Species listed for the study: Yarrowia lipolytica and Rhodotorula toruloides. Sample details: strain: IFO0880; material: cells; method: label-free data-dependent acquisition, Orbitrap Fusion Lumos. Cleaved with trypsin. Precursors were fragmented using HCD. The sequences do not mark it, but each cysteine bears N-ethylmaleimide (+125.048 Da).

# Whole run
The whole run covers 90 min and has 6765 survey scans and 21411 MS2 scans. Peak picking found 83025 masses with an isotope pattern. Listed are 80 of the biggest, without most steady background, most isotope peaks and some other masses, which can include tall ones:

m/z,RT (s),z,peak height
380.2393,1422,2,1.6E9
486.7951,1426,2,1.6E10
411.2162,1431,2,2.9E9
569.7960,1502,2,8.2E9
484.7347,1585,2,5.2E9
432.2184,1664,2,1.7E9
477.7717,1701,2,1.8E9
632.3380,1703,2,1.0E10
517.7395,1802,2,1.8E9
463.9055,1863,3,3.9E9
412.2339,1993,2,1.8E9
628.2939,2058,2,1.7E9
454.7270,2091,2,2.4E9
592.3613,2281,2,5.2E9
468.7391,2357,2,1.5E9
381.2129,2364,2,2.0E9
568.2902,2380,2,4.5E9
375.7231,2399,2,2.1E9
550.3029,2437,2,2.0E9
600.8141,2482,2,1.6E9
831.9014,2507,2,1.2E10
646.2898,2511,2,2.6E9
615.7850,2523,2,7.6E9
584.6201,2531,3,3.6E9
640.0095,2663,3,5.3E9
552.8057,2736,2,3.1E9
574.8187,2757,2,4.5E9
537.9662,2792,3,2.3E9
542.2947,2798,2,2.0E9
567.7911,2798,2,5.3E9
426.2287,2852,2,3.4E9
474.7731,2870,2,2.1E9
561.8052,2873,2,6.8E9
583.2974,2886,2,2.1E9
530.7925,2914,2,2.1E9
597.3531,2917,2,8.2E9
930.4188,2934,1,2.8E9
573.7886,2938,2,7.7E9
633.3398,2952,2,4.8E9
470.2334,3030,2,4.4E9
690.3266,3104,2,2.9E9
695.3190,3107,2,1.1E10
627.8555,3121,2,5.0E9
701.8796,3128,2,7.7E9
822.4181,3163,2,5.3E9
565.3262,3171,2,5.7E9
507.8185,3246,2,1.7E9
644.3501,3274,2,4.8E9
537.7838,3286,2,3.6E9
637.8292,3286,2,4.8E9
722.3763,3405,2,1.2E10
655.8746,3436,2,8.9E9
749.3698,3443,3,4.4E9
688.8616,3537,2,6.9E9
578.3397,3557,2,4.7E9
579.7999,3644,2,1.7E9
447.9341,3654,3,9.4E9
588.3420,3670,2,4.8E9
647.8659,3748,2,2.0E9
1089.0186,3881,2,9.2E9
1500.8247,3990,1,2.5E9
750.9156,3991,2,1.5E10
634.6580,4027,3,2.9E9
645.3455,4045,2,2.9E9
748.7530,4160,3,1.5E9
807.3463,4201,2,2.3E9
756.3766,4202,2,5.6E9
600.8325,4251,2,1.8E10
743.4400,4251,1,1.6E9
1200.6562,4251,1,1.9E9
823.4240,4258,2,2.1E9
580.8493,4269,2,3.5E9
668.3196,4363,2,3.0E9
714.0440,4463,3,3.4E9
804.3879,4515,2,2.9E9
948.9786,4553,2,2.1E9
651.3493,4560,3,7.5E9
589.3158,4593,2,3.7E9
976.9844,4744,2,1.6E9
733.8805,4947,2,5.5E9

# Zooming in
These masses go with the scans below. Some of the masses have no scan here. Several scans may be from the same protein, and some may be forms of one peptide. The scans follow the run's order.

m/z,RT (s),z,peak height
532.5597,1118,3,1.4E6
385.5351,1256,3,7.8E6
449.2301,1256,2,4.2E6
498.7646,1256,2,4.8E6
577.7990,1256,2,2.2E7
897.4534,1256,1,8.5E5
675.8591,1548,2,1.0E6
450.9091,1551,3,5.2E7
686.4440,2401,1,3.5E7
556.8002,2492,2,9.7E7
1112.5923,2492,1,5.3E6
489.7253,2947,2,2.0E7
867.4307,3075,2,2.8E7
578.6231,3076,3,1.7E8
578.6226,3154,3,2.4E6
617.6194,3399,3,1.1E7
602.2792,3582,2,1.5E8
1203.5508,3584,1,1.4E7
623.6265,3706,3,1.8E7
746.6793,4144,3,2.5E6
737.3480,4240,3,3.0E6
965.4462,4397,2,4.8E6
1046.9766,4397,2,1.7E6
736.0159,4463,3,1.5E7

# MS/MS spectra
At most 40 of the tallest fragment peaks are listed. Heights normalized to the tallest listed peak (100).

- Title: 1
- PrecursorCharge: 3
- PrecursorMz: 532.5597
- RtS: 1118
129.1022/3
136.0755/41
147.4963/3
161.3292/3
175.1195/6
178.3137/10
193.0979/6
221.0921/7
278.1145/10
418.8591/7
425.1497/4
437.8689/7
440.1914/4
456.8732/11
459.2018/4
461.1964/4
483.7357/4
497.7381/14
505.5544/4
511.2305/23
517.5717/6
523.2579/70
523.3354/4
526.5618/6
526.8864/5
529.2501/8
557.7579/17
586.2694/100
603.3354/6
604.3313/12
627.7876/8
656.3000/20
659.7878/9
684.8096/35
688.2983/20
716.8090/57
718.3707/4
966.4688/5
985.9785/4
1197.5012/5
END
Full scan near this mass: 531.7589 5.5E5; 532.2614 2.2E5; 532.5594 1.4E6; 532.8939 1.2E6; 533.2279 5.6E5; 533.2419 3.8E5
Candidates: {"YGGM[Oxidation]GGGGYGGGRYDR": "90%"}
Annotated peaks: 586.2694 [y12(2+)]; 716.8090 [y15(2+)]; 136.0755 [Y immonium]; 684.8096 [y15-CH4SO(2+)]; 511.2305 [precursor-CH4SO(3+)]; 656.3000 [y14-CH4SO(2+)]; 688.2983 [y14(2+)]; 557.7579 [y11(2+)]; 278.1145 [b3]; 659.7878 [y13(2+)]; 627.7876 [y13-CH4SO(2+)]; 529.2501 [y10(2+)]; 221.0921 [b2]; 526.5618 [precursor-H2O(3+)]; 175.1195 [y1]; 193.0979 [a2]; 526.8864 [precursor-NH3(3+)]; 425.1497 [b4]; 440.1914 [y13(3+)]; 459.2018 [y14(3+)]

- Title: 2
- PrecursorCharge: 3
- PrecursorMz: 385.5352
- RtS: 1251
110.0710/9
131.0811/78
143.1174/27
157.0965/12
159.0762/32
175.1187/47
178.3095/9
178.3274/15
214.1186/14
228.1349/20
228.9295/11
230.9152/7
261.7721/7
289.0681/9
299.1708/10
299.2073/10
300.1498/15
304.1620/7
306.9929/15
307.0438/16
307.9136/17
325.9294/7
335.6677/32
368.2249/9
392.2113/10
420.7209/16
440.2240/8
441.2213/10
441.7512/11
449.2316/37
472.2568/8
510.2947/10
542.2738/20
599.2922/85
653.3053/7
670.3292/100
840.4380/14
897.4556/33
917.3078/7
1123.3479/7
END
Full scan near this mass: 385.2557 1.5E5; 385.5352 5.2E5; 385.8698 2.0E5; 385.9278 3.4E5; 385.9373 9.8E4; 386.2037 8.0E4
Candidates: {"SAVGGLAGTHER": "99%"}
Annotated peaks: 670.3292 [y6]; 599.2922 [y5]; 131.0811 [a2]; 175.1187 [y1]; 449.2316 [y9(2+)]; 897.4556 [y9]; 335.6677 [y6(2+)]; 159.0762 [b2]; 228.1349 [int AVG]; 542.2738 [y4]; 420.7209 [y8(2+)]; 300.1498 [y5(2+)]; 840.4380 [y8]; 214.1186 [int VGG]; 157.0965 [int VG]; 441.2213 [y3]; 392.2113 [y7(2+)]; 299.1708 [int GGLA]; 110.0710 [H immonium]; 440.2240 [y9-H2O(2+)]; 304.1620 [y2]; 653.3053 [y6-NH3]

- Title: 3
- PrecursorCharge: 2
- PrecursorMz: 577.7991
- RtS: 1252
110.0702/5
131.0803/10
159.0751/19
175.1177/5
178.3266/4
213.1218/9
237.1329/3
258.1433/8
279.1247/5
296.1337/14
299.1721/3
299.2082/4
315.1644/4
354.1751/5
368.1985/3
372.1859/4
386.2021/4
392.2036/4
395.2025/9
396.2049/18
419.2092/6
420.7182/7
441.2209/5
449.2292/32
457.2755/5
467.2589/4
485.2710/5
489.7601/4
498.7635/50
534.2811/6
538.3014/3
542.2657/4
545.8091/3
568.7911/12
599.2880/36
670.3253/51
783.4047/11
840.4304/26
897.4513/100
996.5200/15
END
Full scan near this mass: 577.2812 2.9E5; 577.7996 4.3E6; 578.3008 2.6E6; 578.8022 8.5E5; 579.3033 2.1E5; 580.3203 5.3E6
The same neutral mass as scan 2, at another charge and at about the same time. The peaks in common include scan 2's y4, y5, y6, y7(2+), y8, y8(2+), y9 and y9(2+).
Candidates: {"SAVGGLAGTHER": "99%"}
Annotated peaks: 897.4513 [y9]; 670.3253 [y6]; 498.7635 [y10(2+)]; 599.2880 [y5]; 449.2292 [y9(2+)]; 840.4304 [y8]; 159.0751 [b2]; 996.5200 [y10]; 296.1337 [int GTH]; 568.7911 [precursor-H2O(2+)]; 783.4047 [y7]; 131.0803 [a2]; 258.1433 [b3]; 420.7182 [y8(2+)]; 534.2811 [y11(2+)]; 441.2209 [y3]; 110.0702 [H immonium]; 175.1177 [y1]; 354.1751 [b5-H2O]; 457.2755 [a6]; 485.2710 [b6]; 542.2657 [y4]; 467.2589 [b6-H2O]; 372.1859 [b5]; 315.1644 [b4]; 489.7601 [y10-H2O(2+)]; 392.2036 [y7(2+)]; 299.1721 [int GGLA]; 538.3014 [b7-H2O]

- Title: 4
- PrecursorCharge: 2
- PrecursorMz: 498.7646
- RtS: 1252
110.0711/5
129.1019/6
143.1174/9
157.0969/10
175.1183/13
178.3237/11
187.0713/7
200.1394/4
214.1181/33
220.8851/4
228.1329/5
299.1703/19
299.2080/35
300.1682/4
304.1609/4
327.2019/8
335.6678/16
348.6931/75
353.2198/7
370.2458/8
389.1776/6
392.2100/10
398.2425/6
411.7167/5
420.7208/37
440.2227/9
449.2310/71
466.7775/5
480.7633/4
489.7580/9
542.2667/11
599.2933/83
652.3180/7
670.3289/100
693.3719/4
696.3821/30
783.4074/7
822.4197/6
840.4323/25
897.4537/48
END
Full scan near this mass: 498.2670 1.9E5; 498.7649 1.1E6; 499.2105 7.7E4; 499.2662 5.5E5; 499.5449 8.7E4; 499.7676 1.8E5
Relative to scan 3, the neutral mass is about 158.07 Da lighter. The two peak together, so the shorter may have broken off the longer in the ion source. Recurring here: that scan's y5, y6, y7, y7(2+), y8, y8(2+), y9 and y9(2+). Moved by the same mass: scan 3's b4 to 157.0969 (b2 here), b5 to 214.1181 (b3 here), b6 to 327.2019 (b4 here).
Candidates: {"VGGLAGTHER": "99%"}
Annotated peaks: 670.3289 [y6]; 599.2933 [y5]; 449.2310 [y9(2+)]; 897.4537 [y9]; 420.7208 [y8(2+)]; 299.2080 [a4]; 214.1181 [b3]; 840.4323 [y8]; 299.1703 [int GGLA]; 335.6678 [y6(2+)]; 175.1183 [y1]; 542.2667 [y4]; 157.0969 [b2]; 392.2100 [y7(2+)]; 489.7580 [precursor-H2O(2+)]; 440.2227 [y9-H2O(2+)]; 327.2019 [b4]; 370.2458 [a5]; 652.3180 [y6-H2O]; 783.4074 [y7]; 398.2425 [b5]; 822.4197 [b9]; 129.1019 [a2]; 411.7167 [b9(2+)]; 228.1329 [int GGL]; 110.0711 [H immonium]; 304.1609 [y2]; 693.3719 [b8]

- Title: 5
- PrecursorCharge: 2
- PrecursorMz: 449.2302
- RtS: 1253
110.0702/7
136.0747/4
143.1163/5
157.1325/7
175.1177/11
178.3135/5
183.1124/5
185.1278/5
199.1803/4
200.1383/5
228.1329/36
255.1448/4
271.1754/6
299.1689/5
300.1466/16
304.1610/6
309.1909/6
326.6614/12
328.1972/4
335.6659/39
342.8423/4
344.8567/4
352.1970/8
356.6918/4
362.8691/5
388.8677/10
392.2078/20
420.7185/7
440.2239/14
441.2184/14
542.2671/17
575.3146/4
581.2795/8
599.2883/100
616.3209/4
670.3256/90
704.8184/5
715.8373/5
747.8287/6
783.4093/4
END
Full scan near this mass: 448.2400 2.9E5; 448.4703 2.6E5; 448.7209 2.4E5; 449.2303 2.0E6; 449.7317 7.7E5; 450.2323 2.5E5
Relative to scan 4, this peptide measures about 99.07 Da lighter. The two peak together, so the shorter may have broken off the longer in the ion source. Recurring here: that scan's y2, y4, y5, y6, y6(2+), y7, y7(2+) and y8(2+). Shifted by that mass: that scan's b4 to 228.1329 (b3 here), b5 to 299.1689 (b4 here).
Candidates: {"GGLAGTHER": "99%"}
Annotated peaks: 599.2883 [y5]; 670.3256 [y6]; 335.6659 [y6(2+)]; 228.1329 [b3]; 392.2078 [y7(2+)]; 542.2671 [y4]; 300.1466 [y5(2+)]; 441.2184 [y3]; 440.2239 [precursor-H2O(2+)]; 326.6614 [y6-H2O(2+)]; 175.1177 [y1]; 581.2795 [y5-H2O]; 110.0702 [H immonium]; 420.7185 [y8(2+)]; 157.1325 [int LA-CO]; 304.1610 [y2]; 271.1754 [a4]; 299.1689 [b4]; 185.1278 [int LA]; 200.1383 [a3]; 783.4093 [y7]

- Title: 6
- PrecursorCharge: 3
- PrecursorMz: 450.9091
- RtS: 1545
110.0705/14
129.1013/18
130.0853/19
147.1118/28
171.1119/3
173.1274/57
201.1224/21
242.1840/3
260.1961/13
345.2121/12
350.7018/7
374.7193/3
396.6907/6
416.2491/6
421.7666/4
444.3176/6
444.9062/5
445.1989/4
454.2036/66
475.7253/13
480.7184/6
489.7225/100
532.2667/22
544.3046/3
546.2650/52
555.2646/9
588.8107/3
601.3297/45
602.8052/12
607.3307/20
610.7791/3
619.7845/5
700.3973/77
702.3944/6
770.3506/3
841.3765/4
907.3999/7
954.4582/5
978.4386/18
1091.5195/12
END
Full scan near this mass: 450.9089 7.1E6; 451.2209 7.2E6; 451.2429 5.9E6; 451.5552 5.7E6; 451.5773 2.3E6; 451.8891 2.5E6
Candidates: {"HGRGPTGEDALLK": "99%"}
Annotated peaks: 489.7225 [b10(2+)]; 454.2036 [b9(2+)]; 546.2650 [b11(2+)]; 147.1118 [y1]; 607.3307 [y12(2+)]; 130.0853 [y1-NH3]; 978.4386 [b10]; 129.1013 [y1-H2O]; 110.0705 [H immonium]; 260.1961 [y2]; 602.8052 [b12(2+)]; 1091.5195 [b11]; 907.3999 [b9]; 444.3176 [y4]; 480.7184 [b10-H2O(2+)]; 396.6907 [b8(2+)]; 444.9062 [precursor-H2O(3+)]; 445.1989 [b9-H2O(2+)]; 242.1840 [y2-H2O]

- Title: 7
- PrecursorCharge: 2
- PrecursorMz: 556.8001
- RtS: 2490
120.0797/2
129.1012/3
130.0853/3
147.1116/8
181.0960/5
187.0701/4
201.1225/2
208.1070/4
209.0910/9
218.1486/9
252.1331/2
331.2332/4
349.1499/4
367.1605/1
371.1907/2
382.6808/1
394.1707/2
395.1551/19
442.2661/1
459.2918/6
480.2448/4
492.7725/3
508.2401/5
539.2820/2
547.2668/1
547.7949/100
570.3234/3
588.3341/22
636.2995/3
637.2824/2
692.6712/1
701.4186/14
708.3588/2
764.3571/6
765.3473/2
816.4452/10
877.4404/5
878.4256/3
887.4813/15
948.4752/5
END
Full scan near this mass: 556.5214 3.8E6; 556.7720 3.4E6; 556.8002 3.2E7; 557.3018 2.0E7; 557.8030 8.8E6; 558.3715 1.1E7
Candidates: {"QPADIEQLAK": "99%"}
Annotated peaks: 547.7949 [precursor-H2O(2+)]; 588.3341 [y5]; 395.1551 [b4-NH3]; 887.4813 [y8]; 701.4186 [y6]; 816.4452 [y7]; 218.1486 [y2]; 209.0910 [b2-NH3]; 147.1116 [y1]; 764.3571 [b7-H2O]; 459.2918 [y4]; 948.4752 [b9-H2O]; 877.4404 [b8-H2O]; 508.2401 [b5-NH3]; 331.2332 [y3]; 187.0701 [int AD]; 208.1070 [b2-H2O]; 129.1012 [y1-H2O]; 570.3234 [y5-H2O]; 130.0853 [y1-NH3]; 636.2995 [b6-H2O]; 878.4256 [b8-NH3]; 492.7725 [y9(2+)]; 637.2824 [b6-NH3]; 394.1707 [b4-H2O]; 371.1907 [int IEQ]; 765.3473 [b7-NH3]; 201.1225 [y2-NH3]; 442.2661 [y4-NH3]

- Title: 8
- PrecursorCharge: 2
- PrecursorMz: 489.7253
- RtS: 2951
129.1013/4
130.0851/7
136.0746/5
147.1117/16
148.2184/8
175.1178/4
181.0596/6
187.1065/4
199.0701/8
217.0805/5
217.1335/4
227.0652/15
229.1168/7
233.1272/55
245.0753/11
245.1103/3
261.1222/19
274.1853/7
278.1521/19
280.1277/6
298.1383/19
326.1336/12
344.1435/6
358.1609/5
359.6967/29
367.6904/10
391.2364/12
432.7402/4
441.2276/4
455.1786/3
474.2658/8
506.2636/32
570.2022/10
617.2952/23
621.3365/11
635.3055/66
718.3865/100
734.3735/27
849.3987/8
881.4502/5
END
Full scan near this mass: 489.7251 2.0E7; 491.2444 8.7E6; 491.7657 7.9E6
Candidates: {"EDVEDLMK": "99%"}
Annotated peaks: 635.3055 [y5]; 506.2636 [y4]; 734.3735 [y6]; 617.2952 [y5-H2O]; 278.1521 [y2]; 147.1117 [y1]; 227.0652 [b2-H2O]; 326.1336 [b3-H2O]; 391.2364 [y3]; 245.0753 [b2]; 570.2022 [b5-H2O]; 367.6904 [y6(2+)]; 849.3987 [y7]; 130.0851 [y1-NH3]; 229.1168 [int VE]; 344.1435 [b3]; 358.1609 [int EDL]; 217.0805 [a2]; 129.1013 [y1-H2O]; 455.1786 [b4-H2O]

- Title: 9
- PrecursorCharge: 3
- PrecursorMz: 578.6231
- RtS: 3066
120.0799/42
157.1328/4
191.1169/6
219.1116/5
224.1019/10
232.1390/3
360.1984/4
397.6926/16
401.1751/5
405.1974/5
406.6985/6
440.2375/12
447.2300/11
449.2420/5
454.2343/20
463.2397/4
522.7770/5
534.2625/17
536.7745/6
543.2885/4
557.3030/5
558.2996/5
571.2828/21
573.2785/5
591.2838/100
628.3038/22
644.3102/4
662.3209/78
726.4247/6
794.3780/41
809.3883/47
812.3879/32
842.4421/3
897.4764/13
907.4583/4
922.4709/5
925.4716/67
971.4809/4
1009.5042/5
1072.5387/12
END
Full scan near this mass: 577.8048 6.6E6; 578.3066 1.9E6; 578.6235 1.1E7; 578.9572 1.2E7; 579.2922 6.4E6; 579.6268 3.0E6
Candidates: {"REDGIGPSLFAGSSQGR": "99%"}
Annotated peaks: 591.2838 [y6]; 662.3209 [y7]; 925.4716 [b9]; 809.3883 [y8]; 120.0799 [F immonium]; 794.3780 [b8-H2O]; 812.3879 [b8]; 628.3038 [b6]; 571.2828 [b5]; 454.2343 [b9-H2O(2+)]; 534.2625 [y5]; 397.6926 [b8-H2O(2+)]; 897.4764 [a9]; 1072.5387 [b10]; 447.2300 [y4]; 191.1169 [int FA-CO]; 406.6985 [b8(2+)]; 536.7745 [b10(2+)]; 219.1116 [int FA]; 405.1974 [y8(2+)]; 573.2785 [y6-H2O]; 1009.5042 [y10]; 401.1751 [b3]; 922.4709 [y9]; 360.1984 [y3]; 463.2397 [b9(2+)]; 907.4583 [b9-H2O]; 543.2885 [a5]; 232.1390 [y2]

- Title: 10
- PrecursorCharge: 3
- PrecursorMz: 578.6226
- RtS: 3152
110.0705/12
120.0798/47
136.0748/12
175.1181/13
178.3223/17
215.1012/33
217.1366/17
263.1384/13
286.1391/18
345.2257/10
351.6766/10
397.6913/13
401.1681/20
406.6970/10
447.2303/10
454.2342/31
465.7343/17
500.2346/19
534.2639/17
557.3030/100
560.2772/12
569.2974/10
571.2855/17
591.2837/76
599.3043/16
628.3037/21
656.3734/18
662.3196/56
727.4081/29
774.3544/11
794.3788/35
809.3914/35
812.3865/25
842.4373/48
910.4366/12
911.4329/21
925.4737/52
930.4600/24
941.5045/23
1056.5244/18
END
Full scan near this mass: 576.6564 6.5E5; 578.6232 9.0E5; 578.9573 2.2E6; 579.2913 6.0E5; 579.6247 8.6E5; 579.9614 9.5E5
Same precursor as scan 9. Shared peaks include scan 9's b8, b8(2+), b9, y4, y5, y6, y7 and y8.
Candidates: {"REDGIGPSLFAGSSQGR": "99%"}
Annotated peaks: 591.2837 [y6]; 662.3196 [y7]; 925.4737 [b9]; 120.0798 [F immonium]; 809.3914 [y8]; 794.3788 [b8-H2O]; 454.2342 [b9-H2O(2+)]; 812.3865 [b8]; 628.3037 [b6]; 286.1391 [int DGI]; 571.2855 [b5]; 534.2639 [y5]; 175.1181 [y1]; 397.6913 [b8-H2O(2+)]; 447.2303 [y4]; 406.6970 [b8(2+)]

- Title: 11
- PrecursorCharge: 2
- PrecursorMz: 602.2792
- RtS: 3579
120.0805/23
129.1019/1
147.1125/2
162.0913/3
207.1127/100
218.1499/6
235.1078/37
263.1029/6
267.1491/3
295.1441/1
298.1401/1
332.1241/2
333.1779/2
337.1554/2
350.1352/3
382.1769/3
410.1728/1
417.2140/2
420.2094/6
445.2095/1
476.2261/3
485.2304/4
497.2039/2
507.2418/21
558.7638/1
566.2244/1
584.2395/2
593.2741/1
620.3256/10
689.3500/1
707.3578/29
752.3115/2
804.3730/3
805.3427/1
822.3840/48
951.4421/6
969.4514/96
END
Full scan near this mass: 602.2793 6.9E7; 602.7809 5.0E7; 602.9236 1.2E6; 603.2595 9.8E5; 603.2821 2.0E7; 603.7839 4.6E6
Candidates: {"SFFDSISSDAK": "99%"}
Annotated peaks: 207.1127 [a2]; 969.4514 [y9]; 822.3840 [y8]; 235.1078 [b2]; 707.3578 [y7]; 120.0805 [F immonium]; 507.2418 [y5]; 620.3256 [y6]; 218.1499 [y2]; 263.1029 [int FD]; 420.2094 [y4]; 951.4421 [y9-H2O]; 485.2304 [y9(2+)]; 382.1769 [b3]; 350.1352 [int FDS]; 804.3730 [y8-H2O]; 476.2261 [y9-H2O(2+)]; 267.1491 [int FF-CO]; 333.1779 [y3]; 497.2039 [b4]; 332.1241 [int FDS-H2O]; 584.2395 [b5]; 147.1125 [y1]; 593.2741 [precursor-H2O(2+)]; 689.3500 [y7-H2O]; 295.1441 [int FF]; 410.1728 [int FFD]; 129.1019 [y1-H2O]; 558.7638 [y10(2+)]; 566.2244 [b5-H2O]

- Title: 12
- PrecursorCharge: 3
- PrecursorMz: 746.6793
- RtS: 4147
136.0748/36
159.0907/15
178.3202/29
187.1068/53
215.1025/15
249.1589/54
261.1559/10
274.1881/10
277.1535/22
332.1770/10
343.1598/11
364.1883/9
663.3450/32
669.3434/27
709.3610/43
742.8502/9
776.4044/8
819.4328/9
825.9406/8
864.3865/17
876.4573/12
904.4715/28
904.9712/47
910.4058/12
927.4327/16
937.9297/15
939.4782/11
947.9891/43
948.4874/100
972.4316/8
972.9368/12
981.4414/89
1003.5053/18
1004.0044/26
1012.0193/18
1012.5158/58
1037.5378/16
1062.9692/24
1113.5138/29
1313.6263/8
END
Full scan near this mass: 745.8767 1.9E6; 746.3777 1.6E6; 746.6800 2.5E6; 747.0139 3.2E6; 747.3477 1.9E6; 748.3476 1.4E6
Candidates: {"IYSFNEGNSLWW[Dioxidation]PDHVNK": "90%"}
Annotated peaks: 981.4414 [y16(2+)]; 249.1589 [a2]; 709.3610 [y6]; 136.0748 [Y immonium]; 1113.5138 [y8]; 1062.9692 [y17(2+)]; 277.1535 [b2]; 864.3865 [y14(2+)]; 927.4327 [y7]; 937.9297 [y15(2+)]; 159.0907 [W immonium]; 910.4058 [y7-NH3]; 972.9368 [y16-NH3(2+)]; 261.1559 [y2]; 742.8502 [y12(2+)]; 364.1883 [b3]; 972.4316 [y16-H2O(2+)]; 1313.6263 [y10]

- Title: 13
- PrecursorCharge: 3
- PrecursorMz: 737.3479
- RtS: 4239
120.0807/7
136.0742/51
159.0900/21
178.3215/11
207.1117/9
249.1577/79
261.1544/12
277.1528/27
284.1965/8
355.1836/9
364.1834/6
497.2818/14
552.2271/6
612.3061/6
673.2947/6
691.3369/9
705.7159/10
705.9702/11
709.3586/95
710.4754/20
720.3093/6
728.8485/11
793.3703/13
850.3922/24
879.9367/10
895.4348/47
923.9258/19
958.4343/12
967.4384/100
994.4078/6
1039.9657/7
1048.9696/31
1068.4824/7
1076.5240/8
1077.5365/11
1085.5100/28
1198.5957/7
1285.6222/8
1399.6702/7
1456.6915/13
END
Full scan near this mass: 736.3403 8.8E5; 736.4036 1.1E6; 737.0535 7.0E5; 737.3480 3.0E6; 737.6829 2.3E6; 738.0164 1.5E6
Against scan 12, the neutral mass is about 27.99 Da lighter. Recurring here: that scan's b2, b3, y2 and y6. Shifted by that mass, divided by the ion's charge: scan 12's y8 to 1085.5100, y10 to 1285.6222, y12(2+) to 728.8485, y14(2+) to 850.3922, y15(2+) to 923.9258.
Candidates: {"IYSFNEGNSLW[Trp->Kynurenin]WPDHVNK": "90%"}
Annotated peaks: 967.4384 [y16(2+)]; 709.3586 [y6]; 249.1577 [a2]; 136.0742 [Y immonium]; 895.4348 [y7]; 1048.9696 [y17(2+)]; 1085.5100 [y8]; 277.1528 [b2]; 850.3922 [y14(2+)]; 159.0900 [W immonium]; 923.9258 [y15(2+)]; 497.2818 [y4]; 1456.6915 [y12]; 793.3703 [y13(2+)]; 261.1544 [y2]; 958.4343 [y16-H2O(2+)]; 728.8485 [y12(2+)]; 691.3369 [y11-H2O(2+)]; 355.1836 [y6(2+)]; 1285.6222 [y10]; 120.0807 [F immonium]; 1039.9657 [y17-H2O(2+)]; 1068.4824 [y8-NH3]; 1399.6702 [y11]; 1198.5957 [y9]; 612.3061 [y5]; 364.1834 [b3]

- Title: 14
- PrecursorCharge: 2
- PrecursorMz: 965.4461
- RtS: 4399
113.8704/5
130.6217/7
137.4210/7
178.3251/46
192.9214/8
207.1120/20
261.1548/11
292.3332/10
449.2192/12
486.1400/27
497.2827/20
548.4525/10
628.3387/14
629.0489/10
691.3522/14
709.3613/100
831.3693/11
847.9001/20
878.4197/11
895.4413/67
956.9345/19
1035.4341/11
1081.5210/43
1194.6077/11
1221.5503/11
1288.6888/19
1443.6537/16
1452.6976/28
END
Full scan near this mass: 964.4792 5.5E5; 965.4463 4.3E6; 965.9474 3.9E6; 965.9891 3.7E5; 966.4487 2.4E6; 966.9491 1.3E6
Against scan 13, this peptide measures about 280.14 Da lighter. The peaks in common include scan 13's y2, y4, y6 and y7.
Candidates: {"SFNEGNSLWWPDHVNK": "90%"}
Annotated peaks: 709.3613 [y6]; 895.4413 [y7]; 1081.5210 [y8]; 1452.6976 [y12]; 497.2827 [y4]; 207.1120 [a2]; 956.9345 [precursor-NH3(2+)]; 691.3522 [y6-H2O]; 1194.6077 [y9]; 831.3693 [b8-H2O]; 878.4197 [y7-NH3]; 261.1548 [y2]

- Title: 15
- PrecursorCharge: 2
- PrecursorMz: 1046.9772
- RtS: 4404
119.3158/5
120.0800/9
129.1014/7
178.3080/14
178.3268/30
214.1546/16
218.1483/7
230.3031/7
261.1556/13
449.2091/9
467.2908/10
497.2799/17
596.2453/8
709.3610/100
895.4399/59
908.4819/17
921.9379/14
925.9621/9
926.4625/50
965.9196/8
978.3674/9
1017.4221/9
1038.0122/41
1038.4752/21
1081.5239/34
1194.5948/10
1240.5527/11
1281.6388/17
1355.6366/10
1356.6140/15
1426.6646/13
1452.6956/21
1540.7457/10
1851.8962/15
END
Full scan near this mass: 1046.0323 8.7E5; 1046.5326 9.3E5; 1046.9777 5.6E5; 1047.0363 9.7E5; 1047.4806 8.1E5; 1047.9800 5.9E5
Relative to scan 14, the neutral mass is about 163.06 Da heavier. The two peak together, so the shorter may have broken off the longer in the ion source. Shared peaks include that scan's y2, y4, y6, y7, y8, y9 and y12.
Candidates: {"YSFNEGNSLWWPDHVNK": "99%"}
Annotated peaks: 709.3610 [y6]; 895.4399 [y7]; 1081.5239 [y8]; 1038.4752 [precursor-NH3(2+)]; 1452.6956 [y12]; 1281.6388 [y10]; 497.2799 [y4]; 921.9379 [y15(2+)]; 261.1556 [y2]; 1194.5948 [y9]; 120.0800 [F immonium]; 129.1014 [y1-H2O]

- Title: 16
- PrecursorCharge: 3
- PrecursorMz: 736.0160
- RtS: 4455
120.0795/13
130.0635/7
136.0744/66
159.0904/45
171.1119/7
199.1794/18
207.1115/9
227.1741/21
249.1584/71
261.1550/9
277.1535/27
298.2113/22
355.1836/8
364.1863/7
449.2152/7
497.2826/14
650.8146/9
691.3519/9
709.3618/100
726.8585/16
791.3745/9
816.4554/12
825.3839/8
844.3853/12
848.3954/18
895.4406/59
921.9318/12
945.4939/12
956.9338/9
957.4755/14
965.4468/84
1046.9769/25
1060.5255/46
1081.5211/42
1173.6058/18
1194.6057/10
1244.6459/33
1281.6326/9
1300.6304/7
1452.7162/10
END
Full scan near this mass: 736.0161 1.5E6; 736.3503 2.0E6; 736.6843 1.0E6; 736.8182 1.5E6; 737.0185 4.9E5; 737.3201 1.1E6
Relative to scan 13, this peptide measures about 4.00 Da lighter. The peaks in common include that scan's b2, b3, y2, y4, y6, y6(2+) and y7. Moved by the same mass, divided by the ion's charge: scan 13's y8 to 1081.5211, y9 to 1194.6057, y10 to 1281.6326, y12(2+) to 726.8585, y13(2+) to 791.3745.
Candidates: {"IYSFNEGNSLWWPDHVNK": "99%"}
Annotated peaks: 709.3618 [y6]; 965.4468 [y16(2+)]; 249.1584 [a2]; 136.0744 [Y immonium]; 895.4406 [y7]; 159.0904 [W immonium]; 1081.5211 [y8]; 277.1535 [b2]; 1046.9769 [y17(2+)]; 848.3954 [y14(2+)]; 726.8585 [y12(2+)]; 497.2826 [y4]; 120.0795 [F immonium]; 921.9318 [y15(2+)]; 1194.6057 [y9]; 261.1550 [y2]; 956.9338 [y16-NH3(2+)]; 791.3745 [y13(2+)]; 1281.6326 [y10]; 691.3519 [y6-H2O]; 355.1836 [y6(2+)]; 364.1863 [b3]; 449.2152 [int PDHV]

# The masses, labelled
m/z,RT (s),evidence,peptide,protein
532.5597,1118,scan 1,YGGM[Oxidation]GGGGYGGGRYDR,BY PROTMAP: gi|472583760|gb|EMS21384.1| G2/M transition checkpoint protein Sum2 [Rhodosporidium toruloides NP11] gi|647402178|emb|CDR48458.1| RHTO0S18e00496g1_1 [Rhodosporidium toruloides] (A0A0K3C9P0)
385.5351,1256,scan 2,SAVGGLAGTHER,BY PROTMAP: gi|472582342|gb|EMS20034.1| R3H domain containing protein [Rhodosporidium toruloides NP11] gi|647400247|emb|CDR45534.1| RHTO0S11e01728g1_1 [Rhodosporidium toruloides] (A0A0K3C7Q6)
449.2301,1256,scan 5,GGLAGTHER,BY PROTMAP: gi|472582342|gb|EMS20034.1| R3H domain containing protein [Rhodosporidium toruloides NP11] gi|647400247|emb|CDR45534.1| RHTO0S11e01728g1_1 [Rhodosporidium toruloides] (A0A0K3C7Q6)
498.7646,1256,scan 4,VGGLAGTHER,BY PROTMAP: gi|472582342|gb|EMS20034.1| R3H domain containing protein [Rhodosporidium toruloides NP11] gi|647400247|emb|CDR45534.1| RHTO0S11e01728g1_1 [Rhodosporidium toruloides] (A0A0K3C7Q6)
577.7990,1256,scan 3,SAVGGLAGTHER,BY PROTMAP: gi|472582342|gb|EMS20034.1| R3H domain containing protein [Rhodosporidium toruloides NP11] gi|647400247|emb|CDR45534.1| RHTO0S11e01728g1_1 [Rhodosporidium toruloides] (A0A0K3C7Q6)
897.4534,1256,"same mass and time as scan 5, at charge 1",GGLAGTHER,BY PROTMAP: gi|472582342|gb|EMS20034.1| R3H domain containing protein [Rhodosporidium toruloides NP11] gi|647400247|emb|CDR45534.1| RHTO0S11e01728g1_1 [Rhodosporidium toruloides] (A0A0K3C7Q6)
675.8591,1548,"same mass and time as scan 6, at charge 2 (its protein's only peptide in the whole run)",HGRGPTGEDALLK,BY PROTMAP: gi|472588666|gb|EMS26138.1| alkaline phosphatase D [Rhodosporidium toruloides NP11] gi|647396455|emb|CDR38676.1| RHTO0S03e12024g1_1 [Rhodosporidium toruloides] (A0A0K3CNZ7) (rests on one peptide)
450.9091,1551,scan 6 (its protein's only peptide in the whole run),HGRGPTGEDALLK,BY PROTMAP: gi|472588666|gb|EMS26138.1| alkaline phosphatase D [Rhodosporidium toruloides NP11] gi|647396455|emb|CDR38676.1| RHTO0S03e12024g1_1 [Rhodosporidium toruloides] (A0A0K3CNZ7) (rests on one peptide)
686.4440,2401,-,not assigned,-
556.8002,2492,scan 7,QPADIEQLAK,BY PROTMAP: gi|472583760|gb|EMS21384.1| G2/M transition checkpoint protein Sum2 [Rhodosporidium toruloides NP11] gi|647402178|emb|CDR48458.1| RHTO0S18e00496g1_1 [Rhodosporidium toruloides] (A0A0K3C9P0)
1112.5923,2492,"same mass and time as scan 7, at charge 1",QPADIEQLAK,BY PROTMAP: gi|472583760|gb|EMS21384.1| G2/M transition checkpoint protein Sum2 [Rhodosporidium toruloides NP11] gi|647402178|emb|CDR48458.1| RHTO0S18e00496g1_1 [Rhodosporidium toruloides] (A0A0K3C9P0)
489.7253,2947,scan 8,EDVEDLMK,"Fructose-1,6-bisphosphatase (A0A0K3CLG1)"
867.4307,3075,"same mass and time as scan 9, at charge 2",REDGIGPSLFAGSSQGR,BY PROTMAP: gi|472583760|gb|EMS21384.1| G2/M transition checkpoint protein Sum2 [Rhodosporidium toruloides NP11] gi|647402178|emb|CDR48458.1| RHTO0S18e00496g1_1 [Rhodosporidium toruloides] (A0A0K3C9P0)
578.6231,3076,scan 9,REDGIGPSLFAGSSQGR,BY PROTMAP: gi|472583760|gb|EMS21384.1| G2/M transition checkpoint protein Sum2 [Rhodosporidium toruloides NP11] gi|647402178|emb|CDR48458.1| RHTO0S18e00496g1_1 [Rhodosporidium toruloides] (A0A0K3C9P0)
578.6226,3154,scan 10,REDGIGPSLFAGSSQGR,BY PROTMAP: gi|472583760|gb|EMS21384.1| G2/M transition checkpoint protein Sum2 [Rhodosporidium toruloides NP11] gi|647402178|emb|CDR48458.1| RHTO0S18e00496g1_1 [Rhodosporidium toruloides] (A0A0K3C9P0)
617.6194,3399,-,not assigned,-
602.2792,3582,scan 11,SFFDSISSDAK,BY PROTMAP: gi|472583760|gb|EMS21384.1| G2/M transition checkpoint protein Sum2 [Rhodosporidium toruloides NP11] gi|647402178|emb|CDR48458.1| RHTO0S18e00496g1_1 [Rhodosporidium toruloides] (A0A0K3C9P0)
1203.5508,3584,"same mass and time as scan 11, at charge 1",SFFDSISSDAK,BY PROTMAP: gi|472583760|gb|EMS21384.1| G2/M transition checkpoint protein Sum2 [Rhodosporidium toruloides NP11] gi|647402178|emb|CDR48458.1| RHTO0S18e00496g1_1 [Rhodosporidium toruloides] (A0A0K3C9P0)
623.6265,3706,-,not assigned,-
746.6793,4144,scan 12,IYSFNEGNSLWW[Dioxidation]PDHVNK,"Fructose-1,6-bisphosphatase (A0A0K3CLG1)"
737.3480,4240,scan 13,IYSFNEGNSLW[Trp->Kynurenin]WPDHVNK,"Fructose-1,6-bisphosphatase (A0A0K3CLG1)"
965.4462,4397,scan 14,SFNEGNSLWWPDHVNK,"Fructose-1,6-bisphosphatase (A0A0K3CLG1)"
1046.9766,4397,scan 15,YSFNEGNSLWWPDHVNK,"Fructose-1,6-bisphosphatase (A0A0K3CLG1)"
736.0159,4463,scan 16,IYSFNEGNSLWWPDHVNK,"Fructose-1,6-bisphosphatase (A0A0K3CLG1)"

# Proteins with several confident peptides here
- Scans 1, 7, 9, 10 and 11: 4 peptides of BY PROTMAP: gi|472583760|gb|EMS21384.1| G2/M transition checkpoint protein Sum2 [Rhodosporidium toruloides NP11] gi|647402178|emb|CDR48458.1| RHTO0S18e00496g1_1 [Rhodosporidium toruloides] (FGENESH: predicted gene_4.111, A0A0K3C9P0). These scans cover residues 294-303, 322-338, 427-437 and 451-466 of its 539 residues.
- Scans 2, 3, 4 and 5: 3 peptides of BY PROTMAP: gi|472582342|gb|EMS20034.1| R3H domain containing protein [Rhodosporidium toruloides NP11] gi|647400247|emb|CDR45534.1| RHTO0S11e01728g1_1 [Rhodosporidium toruloides] (FGENESH: predicted gene_3.61, A0A0K3C7Q6). These scans cover residues 573-584 of its 1118 residues.
- Scans 8, 12, 13, 14, 15 and 16: 4 peptides of Fructose-1,6-bisphosphatase (FGENESH: predicted gene_7.297, A0A0K3CLG1). These scans cover residues 214-231 and 327-334 of its 339 residues.